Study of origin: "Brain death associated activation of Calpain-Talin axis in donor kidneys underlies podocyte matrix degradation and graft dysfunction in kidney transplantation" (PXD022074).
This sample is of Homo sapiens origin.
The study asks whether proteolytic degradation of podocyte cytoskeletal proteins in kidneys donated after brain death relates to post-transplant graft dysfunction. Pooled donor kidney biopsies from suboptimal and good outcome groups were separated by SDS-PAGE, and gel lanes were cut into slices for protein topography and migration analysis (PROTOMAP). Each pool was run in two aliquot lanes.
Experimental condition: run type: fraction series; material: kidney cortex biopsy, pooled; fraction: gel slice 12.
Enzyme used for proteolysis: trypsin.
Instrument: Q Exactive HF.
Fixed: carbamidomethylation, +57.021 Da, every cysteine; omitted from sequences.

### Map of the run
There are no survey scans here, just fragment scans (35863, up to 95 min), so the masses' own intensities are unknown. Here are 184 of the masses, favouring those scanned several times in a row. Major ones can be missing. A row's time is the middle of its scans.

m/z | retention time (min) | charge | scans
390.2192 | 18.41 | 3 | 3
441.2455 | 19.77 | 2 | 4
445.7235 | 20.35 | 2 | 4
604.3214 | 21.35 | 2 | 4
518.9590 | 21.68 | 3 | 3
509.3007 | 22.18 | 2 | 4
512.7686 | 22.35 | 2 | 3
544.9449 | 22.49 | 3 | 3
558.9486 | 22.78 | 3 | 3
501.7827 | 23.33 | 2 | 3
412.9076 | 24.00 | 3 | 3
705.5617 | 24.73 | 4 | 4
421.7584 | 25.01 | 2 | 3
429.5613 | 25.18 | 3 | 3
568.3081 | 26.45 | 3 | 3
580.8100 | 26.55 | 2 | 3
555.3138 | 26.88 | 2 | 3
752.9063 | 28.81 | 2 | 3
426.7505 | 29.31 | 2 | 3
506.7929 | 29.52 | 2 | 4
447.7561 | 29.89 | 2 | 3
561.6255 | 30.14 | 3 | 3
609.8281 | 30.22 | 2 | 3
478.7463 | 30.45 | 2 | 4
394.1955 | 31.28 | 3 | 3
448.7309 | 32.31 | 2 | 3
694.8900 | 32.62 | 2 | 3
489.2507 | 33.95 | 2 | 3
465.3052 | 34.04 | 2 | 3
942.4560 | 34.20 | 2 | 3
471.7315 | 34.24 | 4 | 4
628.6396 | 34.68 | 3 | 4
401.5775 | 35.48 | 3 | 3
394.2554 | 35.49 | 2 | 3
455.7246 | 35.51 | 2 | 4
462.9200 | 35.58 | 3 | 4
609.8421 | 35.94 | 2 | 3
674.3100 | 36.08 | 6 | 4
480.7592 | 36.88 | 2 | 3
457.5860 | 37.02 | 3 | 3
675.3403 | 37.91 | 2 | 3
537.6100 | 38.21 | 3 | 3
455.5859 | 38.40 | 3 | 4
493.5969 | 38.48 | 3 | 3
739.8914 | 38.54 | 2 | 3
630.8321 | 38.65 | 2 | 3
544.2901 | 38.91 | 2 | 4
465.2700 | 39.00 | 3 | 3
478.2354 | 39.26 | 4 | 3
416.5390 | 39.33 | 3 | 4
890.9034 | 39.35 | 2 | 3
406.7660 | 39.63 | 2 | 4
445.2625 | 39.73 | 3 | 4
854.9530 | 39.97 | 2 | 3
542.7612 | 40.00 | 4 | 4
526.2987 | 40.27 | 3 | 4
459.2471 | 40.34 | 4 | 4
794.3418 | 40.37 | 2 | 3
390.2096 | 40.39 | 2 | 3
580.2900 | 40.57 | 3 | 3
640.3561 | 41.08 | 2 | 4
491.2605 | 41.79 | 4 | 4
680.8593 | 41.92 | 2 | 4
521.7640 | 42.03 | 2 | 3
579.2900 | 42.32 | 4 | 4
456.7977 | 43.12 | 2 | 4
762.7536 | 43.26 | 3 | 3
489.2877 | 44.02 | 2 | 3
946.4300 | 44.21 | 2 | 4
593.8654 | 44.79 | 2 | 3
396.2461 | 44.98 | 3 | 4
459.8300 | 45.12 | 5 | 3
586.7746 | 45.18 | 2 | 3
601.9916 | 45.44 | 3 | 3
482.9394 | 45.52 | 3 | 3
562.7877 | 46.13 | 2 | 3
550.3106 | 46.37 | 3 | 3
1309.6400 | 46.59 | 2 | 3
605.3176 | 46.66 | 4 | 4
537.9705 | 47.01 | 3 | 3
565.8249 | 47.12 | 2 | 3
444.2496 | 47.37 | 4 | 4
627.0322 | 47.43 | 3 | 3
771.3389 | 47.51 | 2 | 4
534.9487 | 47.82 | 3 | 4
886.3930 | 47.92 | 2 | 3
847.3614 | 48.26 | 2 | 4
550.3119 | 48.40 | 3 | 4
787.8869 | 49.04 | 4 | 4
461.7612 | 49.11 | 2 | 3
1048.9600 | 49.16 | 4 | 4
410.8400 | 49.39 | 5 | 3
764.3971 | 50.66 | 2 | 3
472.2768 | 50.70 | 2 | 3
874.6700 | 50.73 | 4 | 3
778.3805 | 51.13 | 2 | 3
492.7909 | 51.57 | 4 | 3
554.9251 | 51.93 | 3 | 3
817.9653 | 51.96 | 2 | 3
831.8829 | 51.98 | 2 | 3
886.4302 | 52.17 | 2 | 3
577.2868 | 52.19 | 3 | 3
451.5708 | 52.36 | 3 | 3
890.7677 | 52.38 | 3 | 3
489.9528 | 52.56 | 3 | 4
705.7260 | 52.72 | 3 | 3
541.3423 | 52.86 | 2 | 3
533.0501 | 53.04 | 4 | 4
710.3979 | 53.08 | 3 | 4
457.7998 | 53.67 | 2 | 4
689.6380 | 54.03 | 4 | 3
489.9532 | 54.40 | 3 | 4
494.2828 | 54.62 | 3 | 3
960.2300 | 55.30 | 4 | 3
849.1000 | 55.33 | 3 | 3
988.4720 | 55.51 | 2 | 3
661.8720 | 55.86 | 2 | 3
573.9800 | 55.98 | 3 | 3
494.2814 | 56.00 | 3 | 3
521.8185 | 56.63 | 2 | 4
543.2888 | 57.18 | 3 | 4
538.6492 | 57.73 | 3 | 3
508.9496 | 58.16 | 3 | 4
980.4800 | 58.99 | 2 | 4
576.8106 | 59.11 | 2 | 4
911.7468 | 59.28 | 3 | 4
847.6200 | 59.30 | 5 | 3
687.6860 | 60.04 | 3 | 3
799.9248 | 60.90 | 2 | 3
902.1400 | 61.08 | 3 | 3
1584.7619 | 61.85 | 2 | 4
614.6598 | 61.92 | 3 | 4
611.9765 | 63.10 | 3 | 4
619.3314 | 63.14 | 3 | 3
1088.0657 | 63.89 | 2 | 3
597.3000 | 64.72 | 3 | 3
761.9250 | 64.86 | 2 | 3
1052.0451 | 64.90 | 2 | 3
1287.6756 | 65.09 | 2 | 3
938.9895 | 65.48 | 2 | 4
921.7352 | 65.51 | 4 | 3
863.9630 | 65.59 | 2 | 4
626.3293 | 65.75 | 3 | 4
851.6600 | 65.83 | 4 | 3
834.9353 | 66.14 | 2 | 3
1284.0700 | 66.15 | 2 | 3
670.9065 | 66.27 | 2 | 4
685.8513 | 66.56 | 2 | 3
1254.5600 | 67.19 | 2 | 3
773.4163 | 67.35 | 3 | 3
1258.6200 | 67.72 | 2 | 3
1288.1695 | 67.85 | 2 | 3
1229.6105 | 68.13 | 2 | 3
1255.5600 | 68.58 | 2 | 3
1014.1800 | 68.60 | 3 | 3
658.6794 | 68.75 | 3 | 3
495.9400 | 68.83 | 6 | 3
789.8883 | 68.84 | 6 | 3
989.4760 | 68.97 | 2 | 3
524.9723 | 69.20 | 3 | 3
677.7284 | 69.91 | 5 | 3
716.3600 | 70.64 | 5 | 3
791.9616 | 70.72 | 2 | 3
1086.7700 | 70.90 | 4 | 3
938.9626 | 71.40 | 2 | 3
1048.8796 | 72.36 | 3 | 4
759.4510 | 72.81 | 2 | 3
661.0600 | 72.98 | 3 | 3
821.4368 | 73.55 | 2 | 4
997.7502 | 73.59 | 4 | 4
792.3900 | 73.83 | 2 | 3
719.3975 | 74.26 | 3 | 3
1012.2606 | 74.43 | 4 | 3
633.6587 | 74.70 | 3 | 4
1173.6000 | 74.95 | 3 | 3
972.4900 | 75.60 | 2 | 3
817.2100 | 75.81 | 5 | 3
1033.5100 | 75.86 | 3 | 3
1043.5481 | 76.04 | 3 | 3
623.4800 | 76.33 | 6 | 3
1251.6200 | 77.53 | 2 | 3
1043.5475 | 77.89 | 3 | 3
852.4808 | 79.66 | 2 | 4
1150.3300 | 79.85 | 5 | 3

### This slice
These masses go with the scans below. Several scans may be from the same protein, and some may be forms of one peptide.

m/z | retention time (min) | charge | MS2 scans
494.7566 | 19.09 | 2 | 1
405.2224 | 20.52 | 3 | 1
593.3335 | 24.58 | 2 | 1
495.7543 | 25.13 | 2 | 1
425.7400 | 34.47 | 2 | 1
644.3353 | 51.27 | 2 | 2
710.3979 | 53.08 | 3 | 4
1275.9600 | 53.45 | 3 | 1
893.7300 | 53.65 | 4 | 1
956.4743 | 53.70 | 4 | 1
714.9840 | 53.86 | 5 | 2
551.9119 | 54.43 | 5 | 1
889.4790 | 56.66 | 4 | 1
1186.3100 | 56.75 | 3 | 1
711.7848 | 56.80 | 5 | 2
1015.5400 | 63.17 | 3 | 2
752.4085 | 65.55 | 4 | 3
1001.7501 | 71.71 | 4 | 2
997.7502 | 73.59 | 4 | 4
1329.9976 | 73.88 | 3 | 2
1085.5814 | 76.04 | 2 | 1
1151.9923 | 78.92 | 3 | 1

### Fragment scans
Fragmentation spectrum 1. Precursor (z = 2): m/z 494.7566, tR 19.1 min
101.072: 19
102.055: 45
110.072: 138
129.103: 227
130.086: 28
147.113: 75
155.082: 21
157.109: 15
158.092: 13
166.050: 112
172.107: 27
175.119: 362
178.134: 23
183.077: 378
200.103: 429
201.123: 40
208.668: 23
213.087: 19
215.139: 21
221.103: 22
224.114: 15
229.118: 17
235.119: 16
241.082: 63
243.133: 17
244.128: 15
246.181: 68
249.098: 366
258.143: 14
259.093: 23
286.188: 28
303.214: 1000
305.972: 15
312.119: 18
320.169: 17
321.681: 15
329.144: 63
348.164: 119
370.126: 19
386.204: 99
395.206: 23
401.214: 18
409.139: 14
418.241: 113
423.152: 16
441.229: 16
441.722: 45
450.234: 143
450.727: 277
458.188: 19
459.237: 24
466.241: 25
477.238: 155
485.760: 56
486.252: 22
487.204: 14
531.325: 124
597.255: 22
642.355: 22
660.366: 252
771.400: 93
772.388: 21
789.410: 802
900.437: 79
Annotated peaks: 175.119 -> y1 +R, 303.214 -> y2 +K, 418.241 -> y3 +D, 531.325 -> y4 +I, 660.366 -> y5 +E, 789.410 -> y6 +E, 395.206 -> y6++, 459.237 -> y7++ +Q, 200.103 -> b2 +AQ, 329.144 -> b3 +E, 458.188 -> b4 +E, 157.109 -> y1-H2O, 158.092 -> y1-NH3, 286.188 -> y2-NH3, 401.214 -> y3-NH3, 642.355 -> y5-H2O, 321.681 -> y5-H2O++, 771.400 -> y6-H2O, 772.388 -> y6-NH3, 386.204 -> y6-H2O++, 900.437 -> y7-NH3, 450.234 -> y7-H2O++, 450.727 -> y7-NH3++, 183.077 -> b2-NH3, 312.119 -> b3-NH3, 172.107 -> a2, 201.123 -> internal-ID-CO, 215.139 -> internal-EI-CO, 229.118 -> internal-ID, 241.082 -> internal-EE-H2O, 243.133 -> internal-EI, 244.128 -> internal-DK, 259.093 -> internal-EE, 487.204 -> internal-EEID, 101.072 -> immonium Q, 102.055 -> immonium E
Suggested sequence: AQEEIDKR
ID confidence: near certain, 99%
Not ruled out: none
Protein: Flavin-containing monooxygenase 5 (FMO5, P49326)

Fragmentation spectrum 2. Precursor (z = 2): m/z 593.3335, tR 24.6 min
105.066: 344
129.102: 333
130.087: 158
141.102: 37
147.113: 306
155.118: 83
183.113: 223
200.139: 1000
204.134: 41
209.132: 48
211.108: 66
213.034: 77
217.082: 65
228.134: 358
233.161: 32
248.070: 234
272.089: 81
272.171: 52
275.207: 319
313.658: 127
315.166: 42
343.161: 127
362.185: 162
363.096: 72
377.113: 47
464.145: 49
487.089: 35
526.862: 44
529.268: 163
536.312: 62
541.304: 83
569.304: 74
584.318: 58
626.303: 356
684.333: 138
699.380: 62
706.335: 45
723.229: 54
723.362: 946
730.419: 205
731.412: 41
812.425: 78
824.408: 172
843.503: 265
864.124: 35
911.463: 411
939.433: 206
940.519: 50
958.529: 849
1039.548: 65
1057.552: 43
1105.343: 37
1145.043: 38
Annotated peaks: 147.113 -> y1 +K, 275.207 -> y2 +K, 730.419 -> y6, 843.503 -> y7 +I, 958.529 -> y8 +D, 536.312 -> y9++ +L, 228.134 -> b2 +NL, 343.161 -> b3 +D, 699.380 -> b6 +ISR, 911.463 -> b8 +PD, 1039.548 -> b9 +K, 129.102 -> y1-H2O, 130.087 -> y1-NH3, 940.519 -> y8-H2O, 211.108 -> b2-NH3, 200.139 -> a2, 315.166 -> a3
Suggested sequence: NLDISRPDKK
ID confidence: near certain, 99%
Not ruled out: none
Protein: Dolichyl-diphosphooligosaccharide--protein glycosyltransferase subunit STT3A (STT3A, P46977)
Probably mixed in: SCDTPPPCPR, charge 2, m/z 593.75; its peaks: 248.070 -> b2, 272.171 -> y2, 363.096 -> b3, 464.145 -> b4, 626.303 -> y5, 723.362 -> y6, 824.408 -> y7, 939.433 -> y8

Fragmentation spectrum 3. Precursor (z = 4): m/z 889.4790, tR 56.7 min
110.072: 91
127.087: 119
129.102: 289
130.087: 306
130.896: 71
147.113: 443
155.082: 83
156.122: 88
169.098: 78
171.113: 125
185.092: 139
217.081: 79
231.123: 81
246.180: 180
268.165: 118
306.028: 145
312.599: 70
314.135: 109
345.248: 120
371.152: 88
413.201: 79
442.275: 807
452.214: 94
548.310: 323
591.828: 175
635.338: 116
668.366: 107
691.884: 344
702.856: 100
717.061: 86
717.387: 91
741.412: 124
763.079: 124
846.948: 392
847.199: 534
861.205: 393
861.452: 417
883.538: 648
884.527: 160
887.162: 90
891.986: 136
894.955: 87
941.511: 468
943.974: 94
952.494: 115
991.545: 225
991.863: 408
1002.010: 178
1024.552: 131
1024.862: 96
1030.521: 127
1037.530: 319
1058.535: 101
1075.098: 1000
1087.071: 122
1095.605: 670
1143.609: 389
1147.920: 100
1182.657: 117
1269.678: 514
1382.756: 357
Annotated peaks: 147.113 -> y1 +K, 246.180 -> y2 +V, 345.248 -> y3 +V, 883.538 -> y8, 442.275 -> y8++, 1095.605 -> y10 +PD, 548.310 -> y10++, 1182.657 -> y11 +S, 591.828 -> y11++, 1269.678 -> y12 +S, 1382.756 -> y13 +I, 691.884 -> y13++, 741.412 -> y14++ +V, 891.986 -> y17++ +ETA, 941.511 -> y18++ +V, 1075.098 -> y21++ +PAV, 717.061 -> y21+++, 991.545 -> y28+++, 1024.552 -> y29+++ +V, 846.948 -> y32++++ +PSE, 1147.920 -> y33+++ +G, 861.205 -> y33++++, 171.113 -> b2 +IG, 268.165 -> b3 +P, 635.338 -> b12++, 1002.010 -> b19++, 1037.530 -> b20++ +A, 1087.071 -> b21++ +V, 1143.609 -> b22++ +I, 129.102 -> y1-H2O, 130.087 -> y1-NH3, 127.087 -> internal-GP-CO, 155.082 -> internal-GP, 169.098 -> internal-PA, 185.092 -> internal-PS, 217.081 -> internal-SE, 314.135 -> internal-PSE, 371.152 -> internal-GPSE, 413.201 -> internal-PSEV, 110.072 -> immonium H, 847.199 -> y32++++ isotope, 861.452 -> y33++++ isotope
Suggested sequence: IGPSEVENALMKHPAVVETAVISSPDPVRGEVVK
ID confidence: near certain, 99%
Not ruled out: none
Protein: Acyl-coenzyme A synthetase ACSM2B, mitochondrial (ACSM2B, Q68CK6)

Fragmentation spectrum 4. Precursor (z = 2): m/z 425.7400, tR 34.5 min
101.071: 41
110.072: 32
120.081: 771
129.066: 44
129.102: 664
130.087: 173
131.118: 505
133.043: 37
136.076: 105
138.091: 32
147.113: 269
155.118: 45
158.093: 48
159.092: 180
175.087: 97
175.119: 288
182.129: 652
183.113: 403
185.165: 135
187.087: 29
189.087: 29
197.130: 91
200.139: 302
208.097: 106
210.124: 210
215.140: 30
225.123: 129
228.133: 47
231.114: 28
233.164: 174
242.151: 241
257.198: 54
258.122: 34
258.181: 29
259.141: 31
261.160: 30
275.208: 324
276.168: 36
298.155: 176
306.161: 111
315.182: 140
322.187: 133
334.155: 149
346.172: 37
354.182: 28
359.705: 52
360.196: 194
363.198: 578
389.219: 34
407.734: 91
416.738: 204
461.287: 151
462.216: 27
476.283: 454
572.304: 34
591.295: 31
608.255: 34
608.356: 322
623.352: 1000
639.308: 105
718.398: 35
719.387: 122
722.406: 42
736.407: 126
Annotated peaks: 175.119 -> y1 +R, 276.168 -> y2 +T, 363.198 -> y3 +S, 476.283 -> y4 +L, 623.352 -> y5 +F, 228.133 -> b2 +QV, 158.093 -> y1-NH3, 259.141 -> y2-NH3, 346.172 -> y3-NH3, 210.124 -> b2-H2O, 101.071 -> a1, 200.139 -> a2, 416.738 -> parent-H2O++, 120.081 -> immonium F
Suggested sequence: QVFLSTR
ID confidence: very likely, 85%
Not ruled out: another sequence or form (long shot, 15%)
Protein: Flavin-containing monooxygenase 5 (FMO5, P49326) (or a close relative)

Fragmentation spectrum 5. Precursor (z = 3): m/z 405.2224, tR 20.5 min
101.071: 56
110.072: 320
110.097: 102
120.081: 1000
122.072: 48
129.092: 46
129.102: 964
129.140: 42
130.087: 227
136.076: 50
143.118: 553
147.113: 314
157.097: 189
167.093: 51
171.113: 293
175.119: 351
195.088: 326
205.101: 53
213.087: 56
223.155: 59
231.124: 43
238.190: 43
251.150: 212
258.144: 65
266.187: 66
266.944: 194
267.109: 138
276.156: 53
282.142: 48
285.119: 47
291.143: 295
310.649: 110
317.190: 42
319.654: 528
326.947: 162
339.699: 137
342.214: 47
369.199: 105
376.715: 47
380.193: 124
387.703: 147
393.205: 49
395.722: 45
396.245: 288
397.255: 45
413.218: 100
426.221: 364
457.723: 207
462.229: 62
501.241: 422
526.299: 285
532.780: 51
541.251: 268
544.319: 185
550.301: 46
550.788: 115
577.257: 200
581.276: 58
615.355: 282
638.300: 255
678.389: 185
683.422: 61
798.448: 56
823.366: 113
Annotated peaks: 147.113 -> y1 +K, 397.255 -> y3 +HI, 683.422 -> y6 +TGK, 342.214 -> y6++, 798.448 -> y7 +D, 550.788 -> y11++, 171.113 -> b2 +IG, 129.102 -> y1-H2O, 130.087 -> y1-NH3, 143.118 -> a2, 110.072 -> immonium H
Suggested sequence: IGGSTDTGKHIK
ID confidence: near certain, 99%
Not ruled out: none
Protein: Dolichyl-diphosphooligosaccharide--protein glycosyltransferase subunit STT3A (STT3A, P46977)

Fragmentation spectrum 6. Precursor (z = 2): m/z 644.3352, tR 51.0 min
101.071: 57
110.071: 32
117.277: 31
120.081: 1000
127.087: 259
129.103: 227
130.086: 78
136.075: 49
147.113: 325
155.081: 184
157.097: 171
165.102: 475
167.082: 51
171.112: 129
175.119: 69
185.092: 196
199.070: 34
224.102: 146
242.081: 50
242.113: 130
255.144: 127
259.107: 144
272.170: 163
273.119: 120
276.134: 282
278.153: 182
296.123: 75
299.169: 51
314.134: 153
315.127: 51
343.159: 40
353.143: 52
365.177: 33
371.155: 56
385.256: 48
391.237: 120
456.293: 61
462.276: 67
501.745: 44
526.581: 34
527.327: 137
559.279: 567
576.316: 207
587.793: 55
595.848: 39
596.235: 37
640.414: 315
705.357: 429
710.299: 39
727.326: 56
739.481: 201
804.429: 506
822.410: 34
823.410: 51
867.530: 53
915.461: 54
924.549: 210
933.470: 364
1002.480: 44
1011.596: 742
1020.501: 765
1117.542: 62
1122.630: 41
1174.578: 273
Annotated peaks: 147.113 -> y1 +K, 278.153 -> y2 +M, 391.237 -> y3 +L, 462.276 -> y4 +A, 576.316 -> y5 +N, 705.357 -> y6 +E, 804.429 -> y7 +V, 933.470 -> y8 +E, 1020.501 -> y9 +S, 1117.542 -> y10 +P, 559.279 -> y10++, 1174.578 -> y11 +G, 587.793 -> y11++, 171.112 -> b2 +IG, 129.103 -> y1-H2O, 130.086 -> y1-NH3, 915.461 -> y8-H2O, 1002.480 -> y9-H2O, 501.745 -> y9-H2O++, 224.102 -> internal-GPS-H2O, 242.113 -> internal-GPS, 296.123 -> internal-PSE-H2O, 299.169 -> internal-NAL, 314.134 -> internal-PSE, 315.127 -> internal-ENA, 343.159 -> internal-VEN, 371.155 -> internal-GPSE
Suggested sequence: IGPSEVENALMK
ID confidence: near certain, 99%
Not ruled out: none
Protein: Acyl-coenzyme A synthetase ACSM2B, mitochondrial (ACSM2B, Q68CK6)

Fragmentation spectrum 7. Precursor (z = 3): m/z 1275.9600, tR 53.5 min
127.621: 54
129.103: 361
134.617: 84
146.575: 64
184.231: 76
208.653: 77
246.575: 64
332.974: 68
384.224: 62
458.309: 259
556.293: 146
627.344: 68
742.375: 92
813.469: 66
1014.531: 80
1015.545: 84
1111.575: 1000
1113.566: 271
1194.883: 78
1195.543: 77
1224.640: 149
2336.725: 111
Annotated peaks: 458.309 -> y4, 1014.531 -> y10, 1111.575 -> y11 +P, 556.293 -> y11++, 742.375 -> y7-NH3, 384.224 -> internal-GNVL
Suggested sequence: IKPGYM(+15.99)GTAASCYDVQVIDDKGNVLPPGTEGDIGIR selected as M+3
ID confidence: long shot, 35%
Not ruled out: IKPGYM(+15.99)GTAASCYDVQVIDDKGN(+0.98)VLPPGTEGDIGIR selected as M+2 (long shot, 15%); IKPGYM(+15.99)GTAASCYDVQ(+0.98)VIDDKGNVLPPGTEGDIGIR selected as M+2 (long shot, 5%); another sequence or form (toss-up, 45%)
Protein: Acyl-coenzyme A synthetase ACSM2B, mitochondrial (ACSM2B, Q68CK6), if the peptide is right

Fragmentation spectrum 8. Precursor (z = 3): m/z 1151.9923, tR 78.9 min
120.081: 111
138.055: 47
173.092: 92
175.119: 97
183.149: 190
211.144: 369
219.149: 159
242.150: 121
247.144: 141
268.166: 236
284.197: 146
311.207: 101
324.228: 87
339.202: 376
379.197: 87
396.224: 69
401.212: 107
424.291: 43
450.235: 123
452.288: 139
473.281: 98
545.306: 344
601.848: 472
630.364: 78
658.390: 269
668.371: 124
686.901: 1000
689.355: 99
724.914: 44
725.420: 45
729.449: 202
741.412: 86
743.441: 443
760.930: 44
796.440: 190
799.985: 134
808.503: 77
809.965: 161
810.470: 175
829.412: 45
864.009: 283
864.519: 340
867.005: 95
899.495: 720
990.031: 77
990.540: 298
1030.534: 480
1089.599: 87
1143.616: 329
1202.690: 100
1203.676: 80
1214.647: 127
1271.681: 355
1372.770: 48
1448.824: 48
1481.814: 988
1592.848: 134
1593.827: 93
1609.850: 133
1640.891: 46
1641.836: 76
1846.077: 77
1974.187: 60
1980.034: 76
Annotated peaks: 175.119 -> y1 +R, 473.281 -> y4 +LQG, 689.355 -> y6 +SE, 899.495 -> y8 +PI, 1030.534 -> y9 +M, 1143.616 -> y10 +I, 1214.647 -> y11 +A, 1271.681 -> y12 +G, 1481.814 -> y14 +PL, 741.412 -> y14++, 1609.850 -> y15 +Q, 1202.690 -> y23++, 247.144 -> b2 +VF, 668.371 -> b6, 1448.824 -> b13, 724.914 -> b13++, 809.965 -> b15++ +IG, 1592.848 -> y15-NH3, 796.440 -> y15-H2O++, 219.149 -> a2, 242.150 -> internal-LGA, 268.166 -> internal-PLG, 284.197 -> internal-IIG, 339.202 -> internal-IQP, 396.224 -> internal-QPLG, 452.288 -> internal-LIQP, 120.081 -> immonium F, 725.420 -> b13++ isotope, 810.470 -> b15++ isotope
Suggested sequence: VFPPNLERPTLAIIGLIQPLGAIMPISELQGR
ID confidence: very likely, 90%
Not ruled out: none
Protein: Flavin-containing monooxygenase 5 (FMO5, P49326)

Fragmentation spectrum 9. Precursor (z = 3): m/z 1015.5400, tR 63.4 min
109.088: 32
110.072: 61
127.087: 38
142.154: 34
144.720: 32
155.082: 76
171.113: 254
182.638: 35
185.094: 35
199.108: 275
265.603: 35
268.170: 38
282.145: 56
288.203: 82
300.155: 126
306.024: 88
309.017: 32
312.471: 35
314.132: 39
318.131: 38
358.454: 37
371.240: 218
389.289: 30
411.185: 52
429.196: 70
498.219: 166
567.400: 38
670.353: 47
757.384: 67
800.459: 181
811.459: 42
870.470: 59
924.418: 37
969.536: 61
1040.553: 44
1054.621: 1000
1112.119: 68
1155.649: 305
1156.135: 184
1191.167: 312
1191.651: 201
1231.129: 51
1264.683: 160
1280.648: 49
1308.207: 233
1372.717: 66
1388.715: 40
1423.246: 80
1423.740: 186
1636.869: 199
Annotated peaks: 371.240 -> y3 +PVR, 670.353 -> y6 +SPD, 757.384 -> y7 +S, 870.470 -> y8 +I, 969.536 -> y9 +V, 1388.715 -> y26++, 171.113 -> b2 +IG, 1231.129 -> b24++, 110.072 -> immonium H
Suggested sequence: IGPSEVEN(+0.98)ALMKHPAVVETAVISSPDPVR selected as M+1
ID confidence: toss-up, 55%
Not ruled out: IGPSEVENALMKHPAVVETAVISSPDPVR selected as M+2 (long shot, 30%)
Protein: Acyl-coenzyme A synthetase ACSM2B, mitochondrial (ACSM2B, Q68CK6)

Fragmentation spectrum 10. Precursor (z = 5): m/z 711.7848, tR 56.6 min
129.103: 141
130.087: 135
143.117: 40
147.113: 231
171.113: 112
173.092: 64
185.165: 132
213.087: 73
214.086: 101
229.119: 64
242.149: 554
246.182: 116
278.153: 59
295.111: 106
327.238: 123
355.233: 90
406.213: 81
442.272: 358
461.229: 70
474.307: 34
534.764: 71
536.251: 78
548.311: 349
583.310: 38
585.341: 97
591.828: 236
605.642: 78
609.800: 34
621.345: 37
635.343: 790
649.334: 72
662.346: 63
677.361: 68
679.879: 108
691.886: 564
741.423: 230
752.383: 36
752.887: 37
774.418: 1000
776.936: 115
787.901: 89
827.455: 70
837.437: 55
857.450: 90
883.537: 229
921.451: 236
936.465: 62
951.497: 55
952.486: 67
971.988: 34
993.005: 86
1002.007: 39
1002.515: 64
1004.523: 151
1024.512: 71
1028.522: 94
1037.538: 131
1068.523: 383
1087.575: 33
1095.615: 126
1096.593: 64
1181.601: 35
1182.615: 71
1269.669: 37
The same neutral mass as scan 3, at another charge and at about the same time. The peaks in common include scan 3's y2, y8, y8++, y10, y10++, y11++, y13++ and y14++.
Annotated peaks: 147.113 -> y1 +K, 246.182 -> y2 +V, 883.537 -> y8, 442.272 -> y8++, 1095.615 -> y10 +PD, 548.311 -> y10++, 591.828 -> y11++ +S, 635.343 -> y12++ +S, 691.886 -> y13++ +I, 741.423 -> y14++ +V, 776.936 -> y15++ +A, 827.455 -> y16++ +T, 1096.593 -> y31+++, 171.113 -> b2 +IG, 583.310 -> b6, 752.383 -> b14++, 787.901 -> b15++ +A, 837.437 -> b16++ +V, 951.497 -> b18++ +VE, 1002.007 -> b19++ +T, 1037.538 -> b20++ +A, 129.103 -> y1-H2O, 130.087 -> y1-NH3, 327.238 -> y3-H2O, 993.005 -> b19-H2O++, 1028.522 -> b20-H2O++, 143.117 -> a2, 173.092 -> internal-TA, 213.087 -> internal-PD, 229.119 -> internal-EV, 752.887 -> b14++ isotope, 1002.515 -> b19++ isotope
Suggested sequence: IGPSEVENALMKHPAVVETAVISSPDPVRGEVVK
ID confidence: near certain, 99%
Not ruled out: none
Protein: Acyl-coenzyme A synthetase ACSM2B, mitochondrial (ACSM2B, Q68CK6)
Probably mixed in: AGLIFM(+15.99)PGTIQMK, charge 2, m/z 711.88; its peaks: 242.149 -> b3, 278.153 -> y2, 355.233 -> b4, 406.213 -> y3, 649.334 -> b6, 677.361 -> y6, 774.418 -> y7, 921.451 -> y8, 1068.523 -> y9, 1181.601 -> y10

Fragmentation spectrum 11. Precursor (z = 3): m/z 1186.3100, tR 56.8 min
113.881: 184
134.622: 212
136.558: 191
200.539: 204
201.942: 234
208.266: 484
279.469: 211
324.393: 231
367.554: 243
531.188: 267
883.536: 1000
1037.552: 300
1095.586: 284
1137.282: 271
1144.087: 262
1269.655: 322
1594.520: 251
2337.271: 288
Annotated peaks: 883.536 -> y8, 1269.655 -> b12, 1037.552 -> b20++
Suggested sequence: IGPSEVENALMKHPAVVETAVISSPDPVRGEVVK selected as M+2
ID confidence: toss-up, 55%
Not ruled out: another sequence or form (toss-up, 45%)
Protein: Acyl-coenzyme A synthetase ACSM2B, mitochondrial (ACSM2B, Q68CK6), if the peptide is right

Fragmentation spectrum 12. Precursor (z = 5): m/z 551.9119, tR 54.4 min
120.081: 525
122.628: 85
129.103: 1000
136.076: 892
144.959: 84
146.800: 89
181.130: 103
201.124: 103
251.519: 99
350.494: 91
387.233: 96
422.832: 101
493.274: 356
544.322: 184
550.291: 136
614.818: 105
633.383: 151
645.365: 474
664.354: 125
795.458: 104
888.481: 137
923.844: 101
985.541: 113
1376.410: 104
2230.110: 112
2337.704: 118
Annotated peaks: 544.322 -> y5, 645.365 -> y6 +T, 387.233 -> y7++ +K, 888.481 -> y8 +D, 985.541 -> y9 +P, 493.274 -> y9++, 550.291 -> y10++ +N, 614.818 -> y11++ +E, 664.354 -> y12++ +V, 633.383 -> b12++, 120.081 -> immonium F, 136.076 -> immonium Y
Suggested sequence: VKPIRPIGIFSGYVENPDKTAANIR
ID confidence: very likely, 90%
Not ruled out: none
Protein: Acyl-coenzyme A synthetase ACSM2B, mitochondrial (ACSM2B, Q68CK6)

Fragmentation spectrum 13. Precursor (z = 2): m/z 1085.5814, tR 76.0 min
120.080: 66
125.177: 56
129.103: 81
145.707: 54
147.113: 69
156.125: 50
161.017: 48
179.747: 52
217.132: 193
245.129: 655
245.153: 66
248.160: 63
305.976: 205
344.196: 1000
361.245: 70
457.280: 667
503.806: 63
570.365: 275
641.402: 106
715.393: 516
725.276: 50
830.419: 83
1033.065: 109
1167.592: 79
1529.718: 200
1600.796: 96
Annotated peaks: 147.113 -> y1 +K, 248.160 -> y2 +T, 361.245 -> y3 +L, 715.393 -> y6 +PEQ, 830.419 -> y7 +D, 1167.592 -> y10 +LSH, 1600.796 -> y14, 245.129 -> b2 +(+26.02)-AF, 344.196 -> b3 +V, 457.280 -> b4 +I, 570.365 -> b5 +L, 641.402 -> b6 +A, 129.103 -> y1-H2O, 217.132 -> a2, 120.080 -> immonium F
Suggested sequence: (+26.02)-AFVILASQFLSHDPEQLTK
ID confidence: very likely, 90%
Not ruled out: none
Protein: Acyl-coenzyme A synthetase ACSM2B, mitochondrial (ACSM2B, Q68CK6)

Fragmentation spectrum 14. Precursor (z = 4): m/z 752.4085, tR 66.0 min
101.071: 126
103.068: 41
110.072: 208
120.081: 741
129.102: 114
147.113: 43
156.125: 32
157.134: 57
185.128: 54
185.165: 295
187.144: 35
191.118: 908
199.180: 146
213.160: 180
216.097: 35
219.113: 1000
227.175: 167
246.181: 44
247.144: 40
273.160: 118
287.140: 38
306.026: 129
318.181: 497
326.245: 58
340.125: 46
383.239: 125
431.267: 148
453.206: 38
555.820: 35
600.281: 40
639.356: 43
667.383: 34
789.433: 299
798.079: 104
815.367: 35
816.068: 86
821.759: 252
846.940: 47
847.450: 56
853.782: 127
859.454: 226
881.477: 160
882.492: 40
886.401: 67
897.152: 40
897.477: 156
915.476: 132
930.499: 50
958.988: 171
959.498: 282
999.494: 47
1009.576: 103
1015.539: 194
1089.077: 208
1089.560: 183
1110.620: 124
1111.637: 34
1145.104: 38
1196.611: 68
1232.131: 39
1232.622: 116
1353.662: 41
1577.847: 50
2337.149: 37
Annotated peaks: 147.113 -> y1 +K, 246.181 -> y2 +V, 383.239 -> y3 +H, 639.356 -> y5 +QQ, 881.477 -> y7 +EL, 1009.576 -> y8 +K, 1110.620 -> y9 +T, 555.820 -> y9++, 1577.847 -> y13, 789.433 -> y13++, 846.940 -> y14++ +D, 915.476 -> y15++ +H, 958.988 -> y16++ +S, 1015.539 -> y17++ +L, 1089.077 -> y18++ +F, 1196.611 -> y20++ +SQ, 798.079 -> y20+++, 1232.131 -> y21++ +A, 821.759 -> y21+++, 859.454 -> y22+++ +L, 897.152 -> y23+++ +I, 219.113 -> b2 +AF, 318.181 -> b3 +V, 431.267 -> b4 +I, 129.102 -> y1-H2O, 667.383 -> y11-H2O++, 191.118 -> a2, 157.134 -> internal-LA-CO, 185.128 -> internal-LA, 185.165 -> internal-VI-CO, 199.180 -> internal-IL-CO, 213.160 -> internal-VI, 216.097 -> internal-SQ, 227.175 -> internal-IL, 247.144 -> internal-FV, 326.245 -> internal-VIL, 340.125 -> internal-SHD, 453.206 -> internal-LSHD, 101.071 -> immonium Q, 110.072 -> immonium H, 120.081 -> immonium F, 959.498 -> y16++ isotope
Suggested sequence: AFVILASQFLSHDPEQLTKELQQHVK
ID confidence: near certain, 99%
Not ruled out: none
Protein: Acyl-coenzyme A synthetase ACSM2B, mitochondrial (ACSM2B, Q68CK6)

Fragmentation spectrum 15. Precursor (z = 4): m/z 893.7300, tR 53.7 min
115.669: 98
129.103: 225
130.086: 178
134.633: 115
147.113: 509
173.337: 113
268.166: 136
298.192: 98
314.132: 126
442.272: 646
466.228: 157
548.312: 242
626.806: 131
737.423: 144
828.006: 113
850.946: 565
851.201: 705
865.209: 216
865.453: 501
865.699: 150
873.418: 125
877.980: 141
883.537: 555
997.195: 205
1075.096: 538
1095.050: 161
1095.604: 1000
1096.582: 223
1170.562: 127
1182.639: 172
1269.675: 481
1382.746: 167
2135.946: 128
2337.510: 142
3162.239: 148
Annotated peaks: 147.113 -> y1 +K, 883.537 -> y8, 442.272 -> y8++, 1095.604 -> y10 +PD, 548.312 -> y10++, 1182.639 -> y11 +S, 1269.675 -> y12 +S, 1382.746 -> y13 +I, 1075.096 -> y21++, 850.946 -> y32++++, 865.209 -> y33++++ +G, 268.166 -> b3 +IGP, 1095.050 -> b21++, 129.103 -> y1-H2O, 130.086 -> y1-NH3, 466.228 -> b5-H2O, 314.132 -> internal-PSE, 851.201 -> y32++++ isotope, 865.453 -> y33++++ isotope, 865.699 -> y33++++ 2nd isotope
Suggested sequence: IGPSEVENALM(+15.99)KHPAVVETAVISSPDPVRGEVVK selected as M+1
ID confidence: toss-up, 60%
Not ruled out: another sequence or form (toss-up, 40%)
Protein: Acyl-coenzyme A synthetase ACSM2B, mitochondrial (ACSM2B, Q68CK6), if the peptide is right

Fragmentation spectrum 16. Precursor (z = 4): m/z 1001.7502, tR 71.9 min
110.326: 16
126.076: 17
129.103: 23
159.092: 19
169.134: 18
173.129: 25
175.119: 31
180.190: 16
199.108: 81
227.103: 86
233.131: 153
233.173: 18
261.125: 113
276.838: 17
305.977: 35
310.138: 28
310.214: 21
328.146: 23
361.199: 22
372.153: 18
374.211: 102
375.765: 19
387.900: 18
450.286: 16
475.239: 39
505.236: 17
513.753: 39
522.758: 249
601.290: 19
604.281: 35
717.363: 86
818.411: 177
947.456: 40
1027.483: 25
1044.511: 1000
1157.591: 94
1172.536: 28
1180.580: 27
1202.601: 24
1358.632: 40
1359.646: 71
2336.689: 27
Annotated peaks: 175.119 -> y1 +R, 361.199 -> y2 +W, 475.239 -> y3 +N, 604.281 -> y4 +E, 717.363 -> y5 +L, 818.411 -> y6 +T, 947.456 -> y7 +E, 1044.511 -> y8 +P, 522.758 -> y8++, 1157.591 -> y9 +L, 261.125 -> b2 +M(+15.99)L, 374.211 -> b3 +L, 1202.601 -> b20++, 1027.483 -> y8-NH3, 513.753 -> y8-H2O++, 310.214 -> b3-CH4SO, 1358.632 -> b24-H2O++, 233.131 -> a2, 199.108 -> internal-PE-CO, 227.103 -> internal-PE, 372.153 -> internal-QQD, 159.092 -> immonium W
Suggested sequence: M(+15.99)LLQQDLSSYKFPHLQNCLAGGESLLPETLENWR
ID confidence: very likely, 90%
Not ruled out: none
Protein: Acyl-coenzyme A synthetase ACSM2B, mitochondrial (ACSM2B, Q68CK6)

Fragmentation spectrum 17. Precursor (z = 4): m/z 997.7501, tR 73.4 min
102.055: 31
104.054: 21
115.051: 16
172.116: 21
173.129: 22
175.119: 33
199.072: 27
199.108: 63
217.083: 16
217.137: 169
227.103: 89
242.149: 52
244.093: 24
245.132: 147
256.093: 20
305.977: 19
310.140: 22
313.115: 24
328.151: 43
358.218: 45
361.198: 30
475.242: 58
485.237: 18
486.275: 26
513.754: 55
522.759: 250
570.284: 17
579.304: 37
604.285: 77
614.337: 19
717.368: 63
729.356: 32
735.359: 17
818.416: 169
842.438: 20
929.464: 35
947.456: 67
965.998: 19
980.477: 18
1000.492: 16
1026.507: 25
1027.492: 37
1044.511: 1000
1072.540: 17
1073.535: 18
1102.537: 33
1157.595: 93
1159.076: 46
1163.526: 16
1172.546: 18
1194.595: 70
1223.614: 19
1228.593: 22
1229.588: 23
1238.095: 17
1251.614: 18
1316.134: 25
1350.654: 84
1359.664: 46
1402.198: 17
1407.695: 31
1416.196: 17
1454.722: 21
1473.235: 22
Against scan 16, this peptide measures about 16.00 Da lighter. Shared peaks include that scan's y3, y4, y5, y6, y7, y8, y8++ and y9. Shifted by that mass, divided by the ion's charge: scan 16's b2 to 245.132, b3 to 358.218, b20++ to 1194.595.
Annotated peaks: 175.119 -> y1 +R, 361.198 -> y2 +W, 475.242 -> y3 +N, 604.285 -> y4 +E, 717.368 -> y5 +L, 818.416 -> y6 +T, 947.456 -> y7 +E, 1044.511 -> y8 +P, 522.759 -> y8++, 1157.595 -> y9 +L, 579.304 -> y9++, 245.132 -> b2 +ML, 358.218 -> b3 +L, 486.275 -> b4 +Q, 614.337 -> b5 +Q, 729.356 -> b6 +D, 842.438 -> b7 +L, 1454.722 -> b12, 1102.537 -> b18++, 735.359 -> b18+++, 1159.076 -> b19++ +L, 1194.595 -> b20++ +A, 1251.614 -> b22++ +GG, 1316.134 -> b23++ +E, 1359.664 -> b24++ +S, 1416.196 -> b25++ +L, 1026.507 -> y8-H2O, 1027.492 -> y8-NH3, 513.754 -> y8-H2O++, 1350.654 -> b24-H2O++, 1407.695 -> b25-NH3++, 217.137 -> a2, 115.051 -> internal-GG, 199.072 -> internal-ES-H2O, 199.108 -> internal-PE-CO, 217.083 -> internal-ES, 227.103 -> internal-PE, 242.149 -> internal-LQ, 244.093 -> internal-QD, 310.140 -> internal-PET-H2O, 328.151 -> internal-PET, 485.237 -> internal-LQQD, 102.055 -> immonium E, 104.054 -> immonium M
Suggested sequence: MLLQQDLSSYKFPHLQNCLAGGESLLPETLENWR
ID confidence: near certain, 99%
Not ruled out: none
Protein: Acyl-coenzyme A synthetase ACSM2B, mitochondrial (ACSM2B, Q68CK6)

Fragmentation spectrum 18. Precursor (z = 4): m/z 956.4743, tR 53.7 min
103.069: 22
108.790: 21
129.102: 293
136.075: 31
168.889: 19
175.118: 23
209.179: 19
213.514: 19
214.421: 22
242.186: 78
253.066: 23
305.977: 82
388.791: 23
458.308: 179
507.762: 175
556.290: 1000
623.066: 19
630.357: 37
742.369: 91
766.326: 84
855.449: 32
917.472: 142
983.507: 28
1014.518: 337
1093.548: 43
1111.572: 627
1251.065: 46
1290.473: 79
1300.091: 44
Annotated peaks: 175.118 -> y1 +R, 458.308 -> y4 +IGI, 630.357 -> y6 +GD, 917.472 -> y9 +GTE, 1014.518 -> y10 +P, 507.762 -> y10++, 1111.572 -> y11 +P, 556.290 -> y11++, 983.507 -> y19++, 242.186 -> b2 +IK, 1093.548 -> b11, 766.326 -> b14++ +CYD, 1300.091 -> b24++, 742.369 -> y7-NH3, 136.075 -> immonium Y
Suggested sequence: IKPGYM(+15.99)GTAASCYDVQVIDDKGNVLPPGTEGDIGIR
ID confidence: very likely, 90%
Not ruled out: none
Protein: Acyl-coenzyme A synthetase ACSM2B, mitochondrial (ACSM2B, Q68CK6)

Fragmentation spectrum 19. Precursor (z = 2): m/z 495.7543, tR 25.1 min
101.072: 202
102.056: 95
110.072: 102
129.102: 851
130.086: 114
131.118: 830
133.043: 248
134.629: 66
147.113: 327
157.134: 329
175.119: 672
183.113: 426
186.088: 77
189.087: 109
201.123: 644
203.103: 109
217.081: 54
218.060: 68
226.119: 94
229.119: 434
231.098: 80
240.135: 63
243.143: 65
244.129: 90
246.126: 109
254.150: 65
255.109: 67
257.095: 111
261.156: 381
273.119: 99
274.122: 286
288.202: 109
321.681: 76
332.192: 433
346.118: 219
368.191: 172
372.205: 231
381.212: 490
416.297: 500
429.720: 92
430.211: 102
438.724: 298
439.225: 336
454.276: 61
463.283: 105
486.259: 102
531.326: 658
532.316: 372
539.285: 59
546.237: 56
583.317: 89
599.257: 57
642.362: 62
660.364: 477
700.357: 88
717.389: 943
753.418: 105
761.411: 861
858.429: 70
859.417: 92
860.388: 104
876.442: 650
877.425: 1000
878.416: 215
Annotated peaks: 147.113 -> y1 +K, 261.156 -> y2 +N, 332.192 -> y3 +A, 532.316 -> y5 +SL, 660.364 -> y6 +Q, 717.389 -> y7 +G, 877.425 -> y8 +C, 274.122 -> b2 +IC, 546.237 -> b5 +GQS, 129.102 -> y1-H2O, 130.086 -> y1-NH3, 243.143 -> y2-H2O, 244.129 -> y2-NH3, 642.362 -> y6-H2O, 321.681 -> y6-H2O++, 700.357 -> y7-NH3, 859.417 -> y8-H2O, 860.388 -> y8-NH3, 430.211 -> y8-H2O++, 246.126 -> a2, 255.109 -> internal-GQS-H2O, 273.119 -> internal-GQS, 346.118 -> internal-CGQ, 101.072 -> immonium Q, 133.043 -> immonium C(cam)
Suggested sequence: ICGQSLANK
ID confidence: near certain, 99%
Not ruled out: none
Protein: Flavin-containing monooxygenase 5 (FMO5, P49326)

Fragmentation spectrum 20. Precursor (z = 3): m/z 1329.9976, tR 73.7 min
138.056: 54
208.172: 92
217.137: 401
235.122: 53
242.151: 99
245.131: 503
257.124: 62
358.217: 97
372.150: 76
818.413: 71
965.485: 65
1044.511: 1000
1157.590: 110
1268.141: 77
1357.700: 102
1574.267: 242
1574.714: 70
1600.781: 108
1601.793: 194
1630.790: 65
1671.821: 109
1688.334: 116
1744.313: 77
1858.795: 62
The same neutral mass as scan 17, at another charge and at about the same time. The peaks in common include scan 17's b2, b3, y6, y8 and y9.
Annotated peaks: 818.413 -> y6, 1044.511 -> y8 +PE, 1157.590 -> y9 +L, 1357.700 -> y11 +SL, 1600.781 -> y14 +GGE, 1671.821 -> y15 +A, 245.131 -> b2 +ML, 358.217 -> b3 +L, 965.485 -> b16++, 217.137 -> a2, 242.151 -> internal-LQ, 257.124 -> internal-QQ, 372.150 -> internal-QQD, 1601.793 -> y14 isotope
Suggested sequence: MLLQQDLSSYKFPHLQNCLAGGESLLPETLENWR
ID confidence: very likely, 90%
Not ruled out: none
Protein: Acyl-coenzyme A synthetase ACSM2B, mitochondrial (ACSM2B, Q68CK6)

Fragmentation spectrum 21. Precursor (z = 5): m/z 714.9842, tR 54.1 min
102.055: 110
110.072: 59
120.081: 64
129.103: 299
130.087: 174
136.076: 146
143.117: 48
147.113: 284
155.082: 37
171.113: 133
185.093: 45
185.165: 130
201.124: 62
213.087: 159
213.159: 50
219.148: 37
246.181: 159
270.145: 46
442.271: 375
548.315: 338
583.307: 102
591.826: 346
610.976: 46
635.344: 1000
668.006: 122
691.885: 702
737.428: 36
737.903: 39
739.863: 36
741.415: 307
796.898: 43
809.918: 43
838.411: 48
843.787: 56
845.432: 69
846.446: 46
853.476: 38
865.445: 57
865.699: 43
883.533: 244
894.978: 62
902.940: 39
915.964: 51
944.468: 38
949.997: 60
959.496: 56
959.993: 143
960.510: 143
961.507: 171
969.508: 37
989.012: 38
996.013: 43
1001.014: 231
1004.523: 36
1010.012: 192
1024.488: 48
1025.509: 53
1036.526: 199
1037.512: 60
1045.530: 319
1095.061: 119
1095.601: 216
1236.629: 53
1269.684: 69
Compared with scan 10, this peptide measures about 16.00 Da heavier. Recurring here: scan 10's y8, y8++, y10, y10++, y11++, y12++, y13++ and y14++. Shifted by that mass, divided by the ion's charge: that scan's b16++ to 845.432, b18++ to 959.496, b19++ to 1010.012, b20++ to 1045.530.
Annotated peaks: 147.113 -> y1 +K, 246.181 -> y2 +V, 883.533 -> y8, 442.271 -> y8++, 1095.601 -> y10 +PD, 548.315 -> y10++, 591.826 -> y11++ +S, 1269.684 -> y12 +S, 635.344 -> y12++, 691.885 -> y13++ +I, 741.415 -> y14++ +V, 171.113 -> b2 +IG, 583.307 -> b6, 845.432 -> b16++, 894.978 -> b17++ +V, 959.496 -> b18++ +E, 1010.012 -> b19++ +T, 1045.530 -> b20++ +A, 1095.061 -> b21++ +V, 129.103 -> y1-H2O, 130.087 -> y1-NH3, 1001.014 -> b19-H2O++, 1036.526 -> b20-H2O++, 143.117 -> a2, 155.082 -> internal-GP, 185.093 -> internal-PS, 185.165 -> internal-VI-CO, 201.124 -> internal-IS, 213.087 -> internal-PD, 213.159 -> internal-VI, 102.055 -> immonium E, 110.072 -> immonium H
Suggested sequence: IGPSEVENALM(+15.99)KHPAVVETAVISSPDPVRGEVVK
ID confidence: very likely, 90%
Not ruled out: none
Protein: Acyl-coenzyme A synthetase ACSM2B, mitochondrial (ACSM2B, Q68CK6)

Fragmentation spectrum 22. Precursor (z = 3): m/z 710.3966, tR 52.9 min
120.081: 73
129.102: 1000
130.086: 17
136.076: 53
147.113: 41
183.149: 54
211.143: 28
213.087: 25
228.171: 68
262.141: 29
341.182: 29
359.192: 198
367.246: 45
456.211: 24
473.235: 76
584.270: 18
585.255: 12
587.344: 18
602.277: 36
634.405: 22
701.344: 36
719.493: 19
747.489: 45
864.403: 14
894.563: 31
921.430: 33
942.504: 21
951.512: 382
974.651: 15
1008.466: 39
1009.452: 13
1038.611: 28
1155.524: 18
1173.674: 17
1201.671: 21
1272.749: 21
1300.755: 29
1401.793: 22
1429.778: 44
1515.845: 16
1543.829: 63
Annotated peaks: 147.113 -> y1 +K, 262.141 -> y2 +D, 359.192 -> y3 +P, 473.235 -> y4 +N, 602.277 -> y5 +E, 701.344 -> y6 +V, 864.403 -> y7 +Y, 921.430 -> y8 +G, 1008.466 -> y9 +S, 1155.524 -> y10 +F, 951.512 -> y17++, 228.171 -> b2 +VK, 974.651 -> b9, 129.102 -> y1-H2O, 130.086 -> y1-NH3, 341.182 -> y3-H2O, 456.211 -> y4-NH3, 584.270 -> y5-H2O, 585.255 -> y5-NH3, 942.504 -> y17-H2O++, 211.143 -> b2-NH3, 213.087 -> internal-PD, 367.246 -> internal-PIR, 634.405 -> internal-PIRPIG, 120.081 -> immonium F, 136.076 -> immonium Y
Suggested sequence: VKPIRPIGIFSGYVENPDK
ID confidence: near certain, 99%
Not ruled out: none
Protein: Acyl-coenzyme A synthetase ACSM2B, mitochondrial (ACSM2B, Q68CK6)

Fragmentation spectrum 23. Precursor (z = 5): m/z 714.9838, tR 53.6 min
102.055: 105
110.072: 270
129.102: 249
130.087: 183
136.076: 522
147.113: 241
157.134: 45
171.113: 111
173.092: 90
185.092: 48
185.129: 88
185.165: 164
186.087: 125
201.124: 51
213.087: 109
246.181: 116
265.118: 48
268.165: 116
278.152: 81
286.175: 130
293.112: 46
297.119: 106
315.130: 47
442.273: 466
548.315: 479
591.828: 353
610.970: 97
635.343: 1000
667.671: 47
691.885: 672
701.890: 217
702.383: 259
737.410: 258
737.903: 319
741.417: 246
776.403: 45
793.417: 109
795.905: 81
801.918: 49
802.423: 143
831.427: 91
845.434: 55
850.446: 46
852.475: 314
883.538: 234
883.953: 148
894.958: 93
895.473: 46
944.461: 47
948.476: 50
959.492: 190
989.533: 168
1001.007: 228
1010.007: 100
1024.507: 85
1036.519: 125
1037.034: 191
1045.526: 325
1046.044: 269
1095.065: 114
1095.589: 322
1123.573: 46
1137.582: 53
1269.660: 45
Same precursor as scan 21 and at about the same time. Shared peaks include scan 21's y8, y8++, y10++, y11++, y12, y12++, y13++ and y14++.
Annotated peaks: 147.113 -> y1 +K, 246.181 -> y2 +V, 883.538 -> y8, 442.273 -> y8++, 548.315 -> y10++ +PD, 591.828 -> y11++ +S, 1269.660 -> y12 +S, 635.343 -> y12++, 691.885 -> y13++ +I, 741.417 -> y14++ +V, 171.113 -> b2 +IG, 268.165 -> b3 +P, 795.905 -> b15++, 845.434 -> b16++ +V, 894.958 -> b17++ +V, 959.492 -> b18++ +E, 1010.007 -> b19++ +T, 1045.526 -> b20++ +A, 1095.065 -> b21++ +V, 129.102 -> y1-H2O, 130.087 -> y1-NH3, 1001.007 -> b19-H2O++, 1036.519 -> b20-H2O++, 1037.034 -> b20-NH3++, 157.134 -> internal-AL-CO, 173.092 -> internal-TA, 185.092 -> internal-PS, 185.129 -> internal-AL, 186.087 -> internal-NA, 201.124 -> internal-IS, 213.087 -> internal-PD, 297.119 -> internal-ENA-H2O, 315.130 -> internal-ENA, 102.055 -> immonium E, 110.072 -> immonium H
Suggested sequence: IGPSEVENALM(+15.99)KHPAVVETAVISSPDPVRGEVVK
ID confidence: very likely, 90%
Not ruled out: none
Protein: Acyl-coenzyme A synthetase ACSM2B, mitochondrial (ACSM2B, Q68CK6)

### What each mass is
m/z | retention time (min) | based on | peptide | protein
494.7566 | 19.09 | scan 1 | AQEEIDKR | FMO5
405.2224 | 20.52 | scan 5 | IGGSTDTGKHIK | STT3A
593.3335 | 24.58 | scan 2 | NLDISRPDKK | STT3A
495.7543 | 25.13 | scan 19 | ICGQSLANK | FMO5
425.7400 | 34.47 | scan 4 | QVFLSTR | FMO5 (or a close relative)
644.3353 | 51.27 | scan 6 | IGPSEVENALMK | ACSM2B
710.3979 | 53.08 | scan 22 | VKPIRPIGIFSGYVENPDK | ACSM2B
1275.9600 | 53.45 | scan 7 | IKPGYM(+15.99)GTAASCYDVQVIDDKGNVLPPGTEGDIGIR selected as M+3 (only a guess) | ACSM2B, if the peptide is right
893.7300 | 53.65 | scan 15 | IGPSEVENALM(+15.99)KHPAVVETAVISSPDPVRGEVVK selected as M+1 (uncertain) | ACSM2B, if the peptide is right
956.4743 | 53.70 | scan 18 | IKPGYM(+15.99)GTAASCYDVQVIDDKGNVLPPGTEGDIGIR | ACSM2B
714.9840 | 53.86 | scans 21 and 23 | IGPSEVENALM(+15.99)KHPAVVETAVISSPDPVRGEVVK | ACSM2B
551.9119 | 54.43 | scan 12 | VKPIRPIGIFSGYVENPDKTAANIR | ACSM2B
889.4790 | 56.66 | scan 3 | IGPSEVENALMKHPAVVETAVISSPDPVRGEVVK | ACSM2B
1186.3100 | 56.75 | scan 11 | IGPSEVENALMKHPAVVETAVISSPDPVRGEVVK selected as M+2 (uncertain) | ACSM2B, if the peptide is right
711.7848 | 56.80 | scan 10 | IGPSEVENALMKHPAVVETAVISSPDPVRGEVVK | ACSM2B
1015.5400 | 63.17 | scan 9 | IGPSEVEN(+0.98)ALMKHPAVVETAVISSPDPVR selected as M+1 (uncertain) | ACSM2B
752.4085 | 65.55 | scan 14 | AFVILASQFLSHDPEQLTKELQQHVK | ACSM2B
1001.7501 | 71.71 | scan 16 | M(+15.99)LLQQDLSSYKFPHLQNCLAGGESLLPETLENWR | ACSM2B
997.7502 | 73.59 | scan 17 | MLLQQDLSSYKFPHLQNCLAGGESLLPETLENWR | ACSM2B
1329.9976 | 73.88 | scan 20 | MLLQQDLSSYKFPHLQNCLAGGESLLPETLENWR | ACSM2B
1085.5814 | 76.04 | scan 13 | (+26.02)-AFVILASQFLSHDPEQLTK | ACSM2B
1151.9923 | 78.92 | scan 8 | VFPPNLERPTLAIIGLIQPLGAIMPISELQGR | FMO5

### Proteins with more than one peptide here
- Scans 1, 4, 8 and 19: 4 peptides of Flavin-containing monooxygenase 5 (FMO5, P49326). These scans cover residues 210-216, 247-255, 356-387 and 412-419 of its 533 residues. 1 of the peptides could also come from a close relative.
- Scans 2 and 5: 2 peptides of Dolichyl-diphosphooligosaccharide--protein glycosyltransferase subunit STT3A (STT3A, P46977). These scans cover residues 432-441 and 602-613 of its 705 residues.
- Scans 3, 6, 9, 10, 12, 13, 14, 16, 17, 18, 20, 21, 22 and 23: 9 peptides of Acyl-coenzyme A synthetase ACSM2B, mitochondrial (ACSM2B, Q68CK6). These scans cover residues 317-350, 378-438 and 473-532 of its 577 residues. Scans 7, 11 and 15 may belong here too.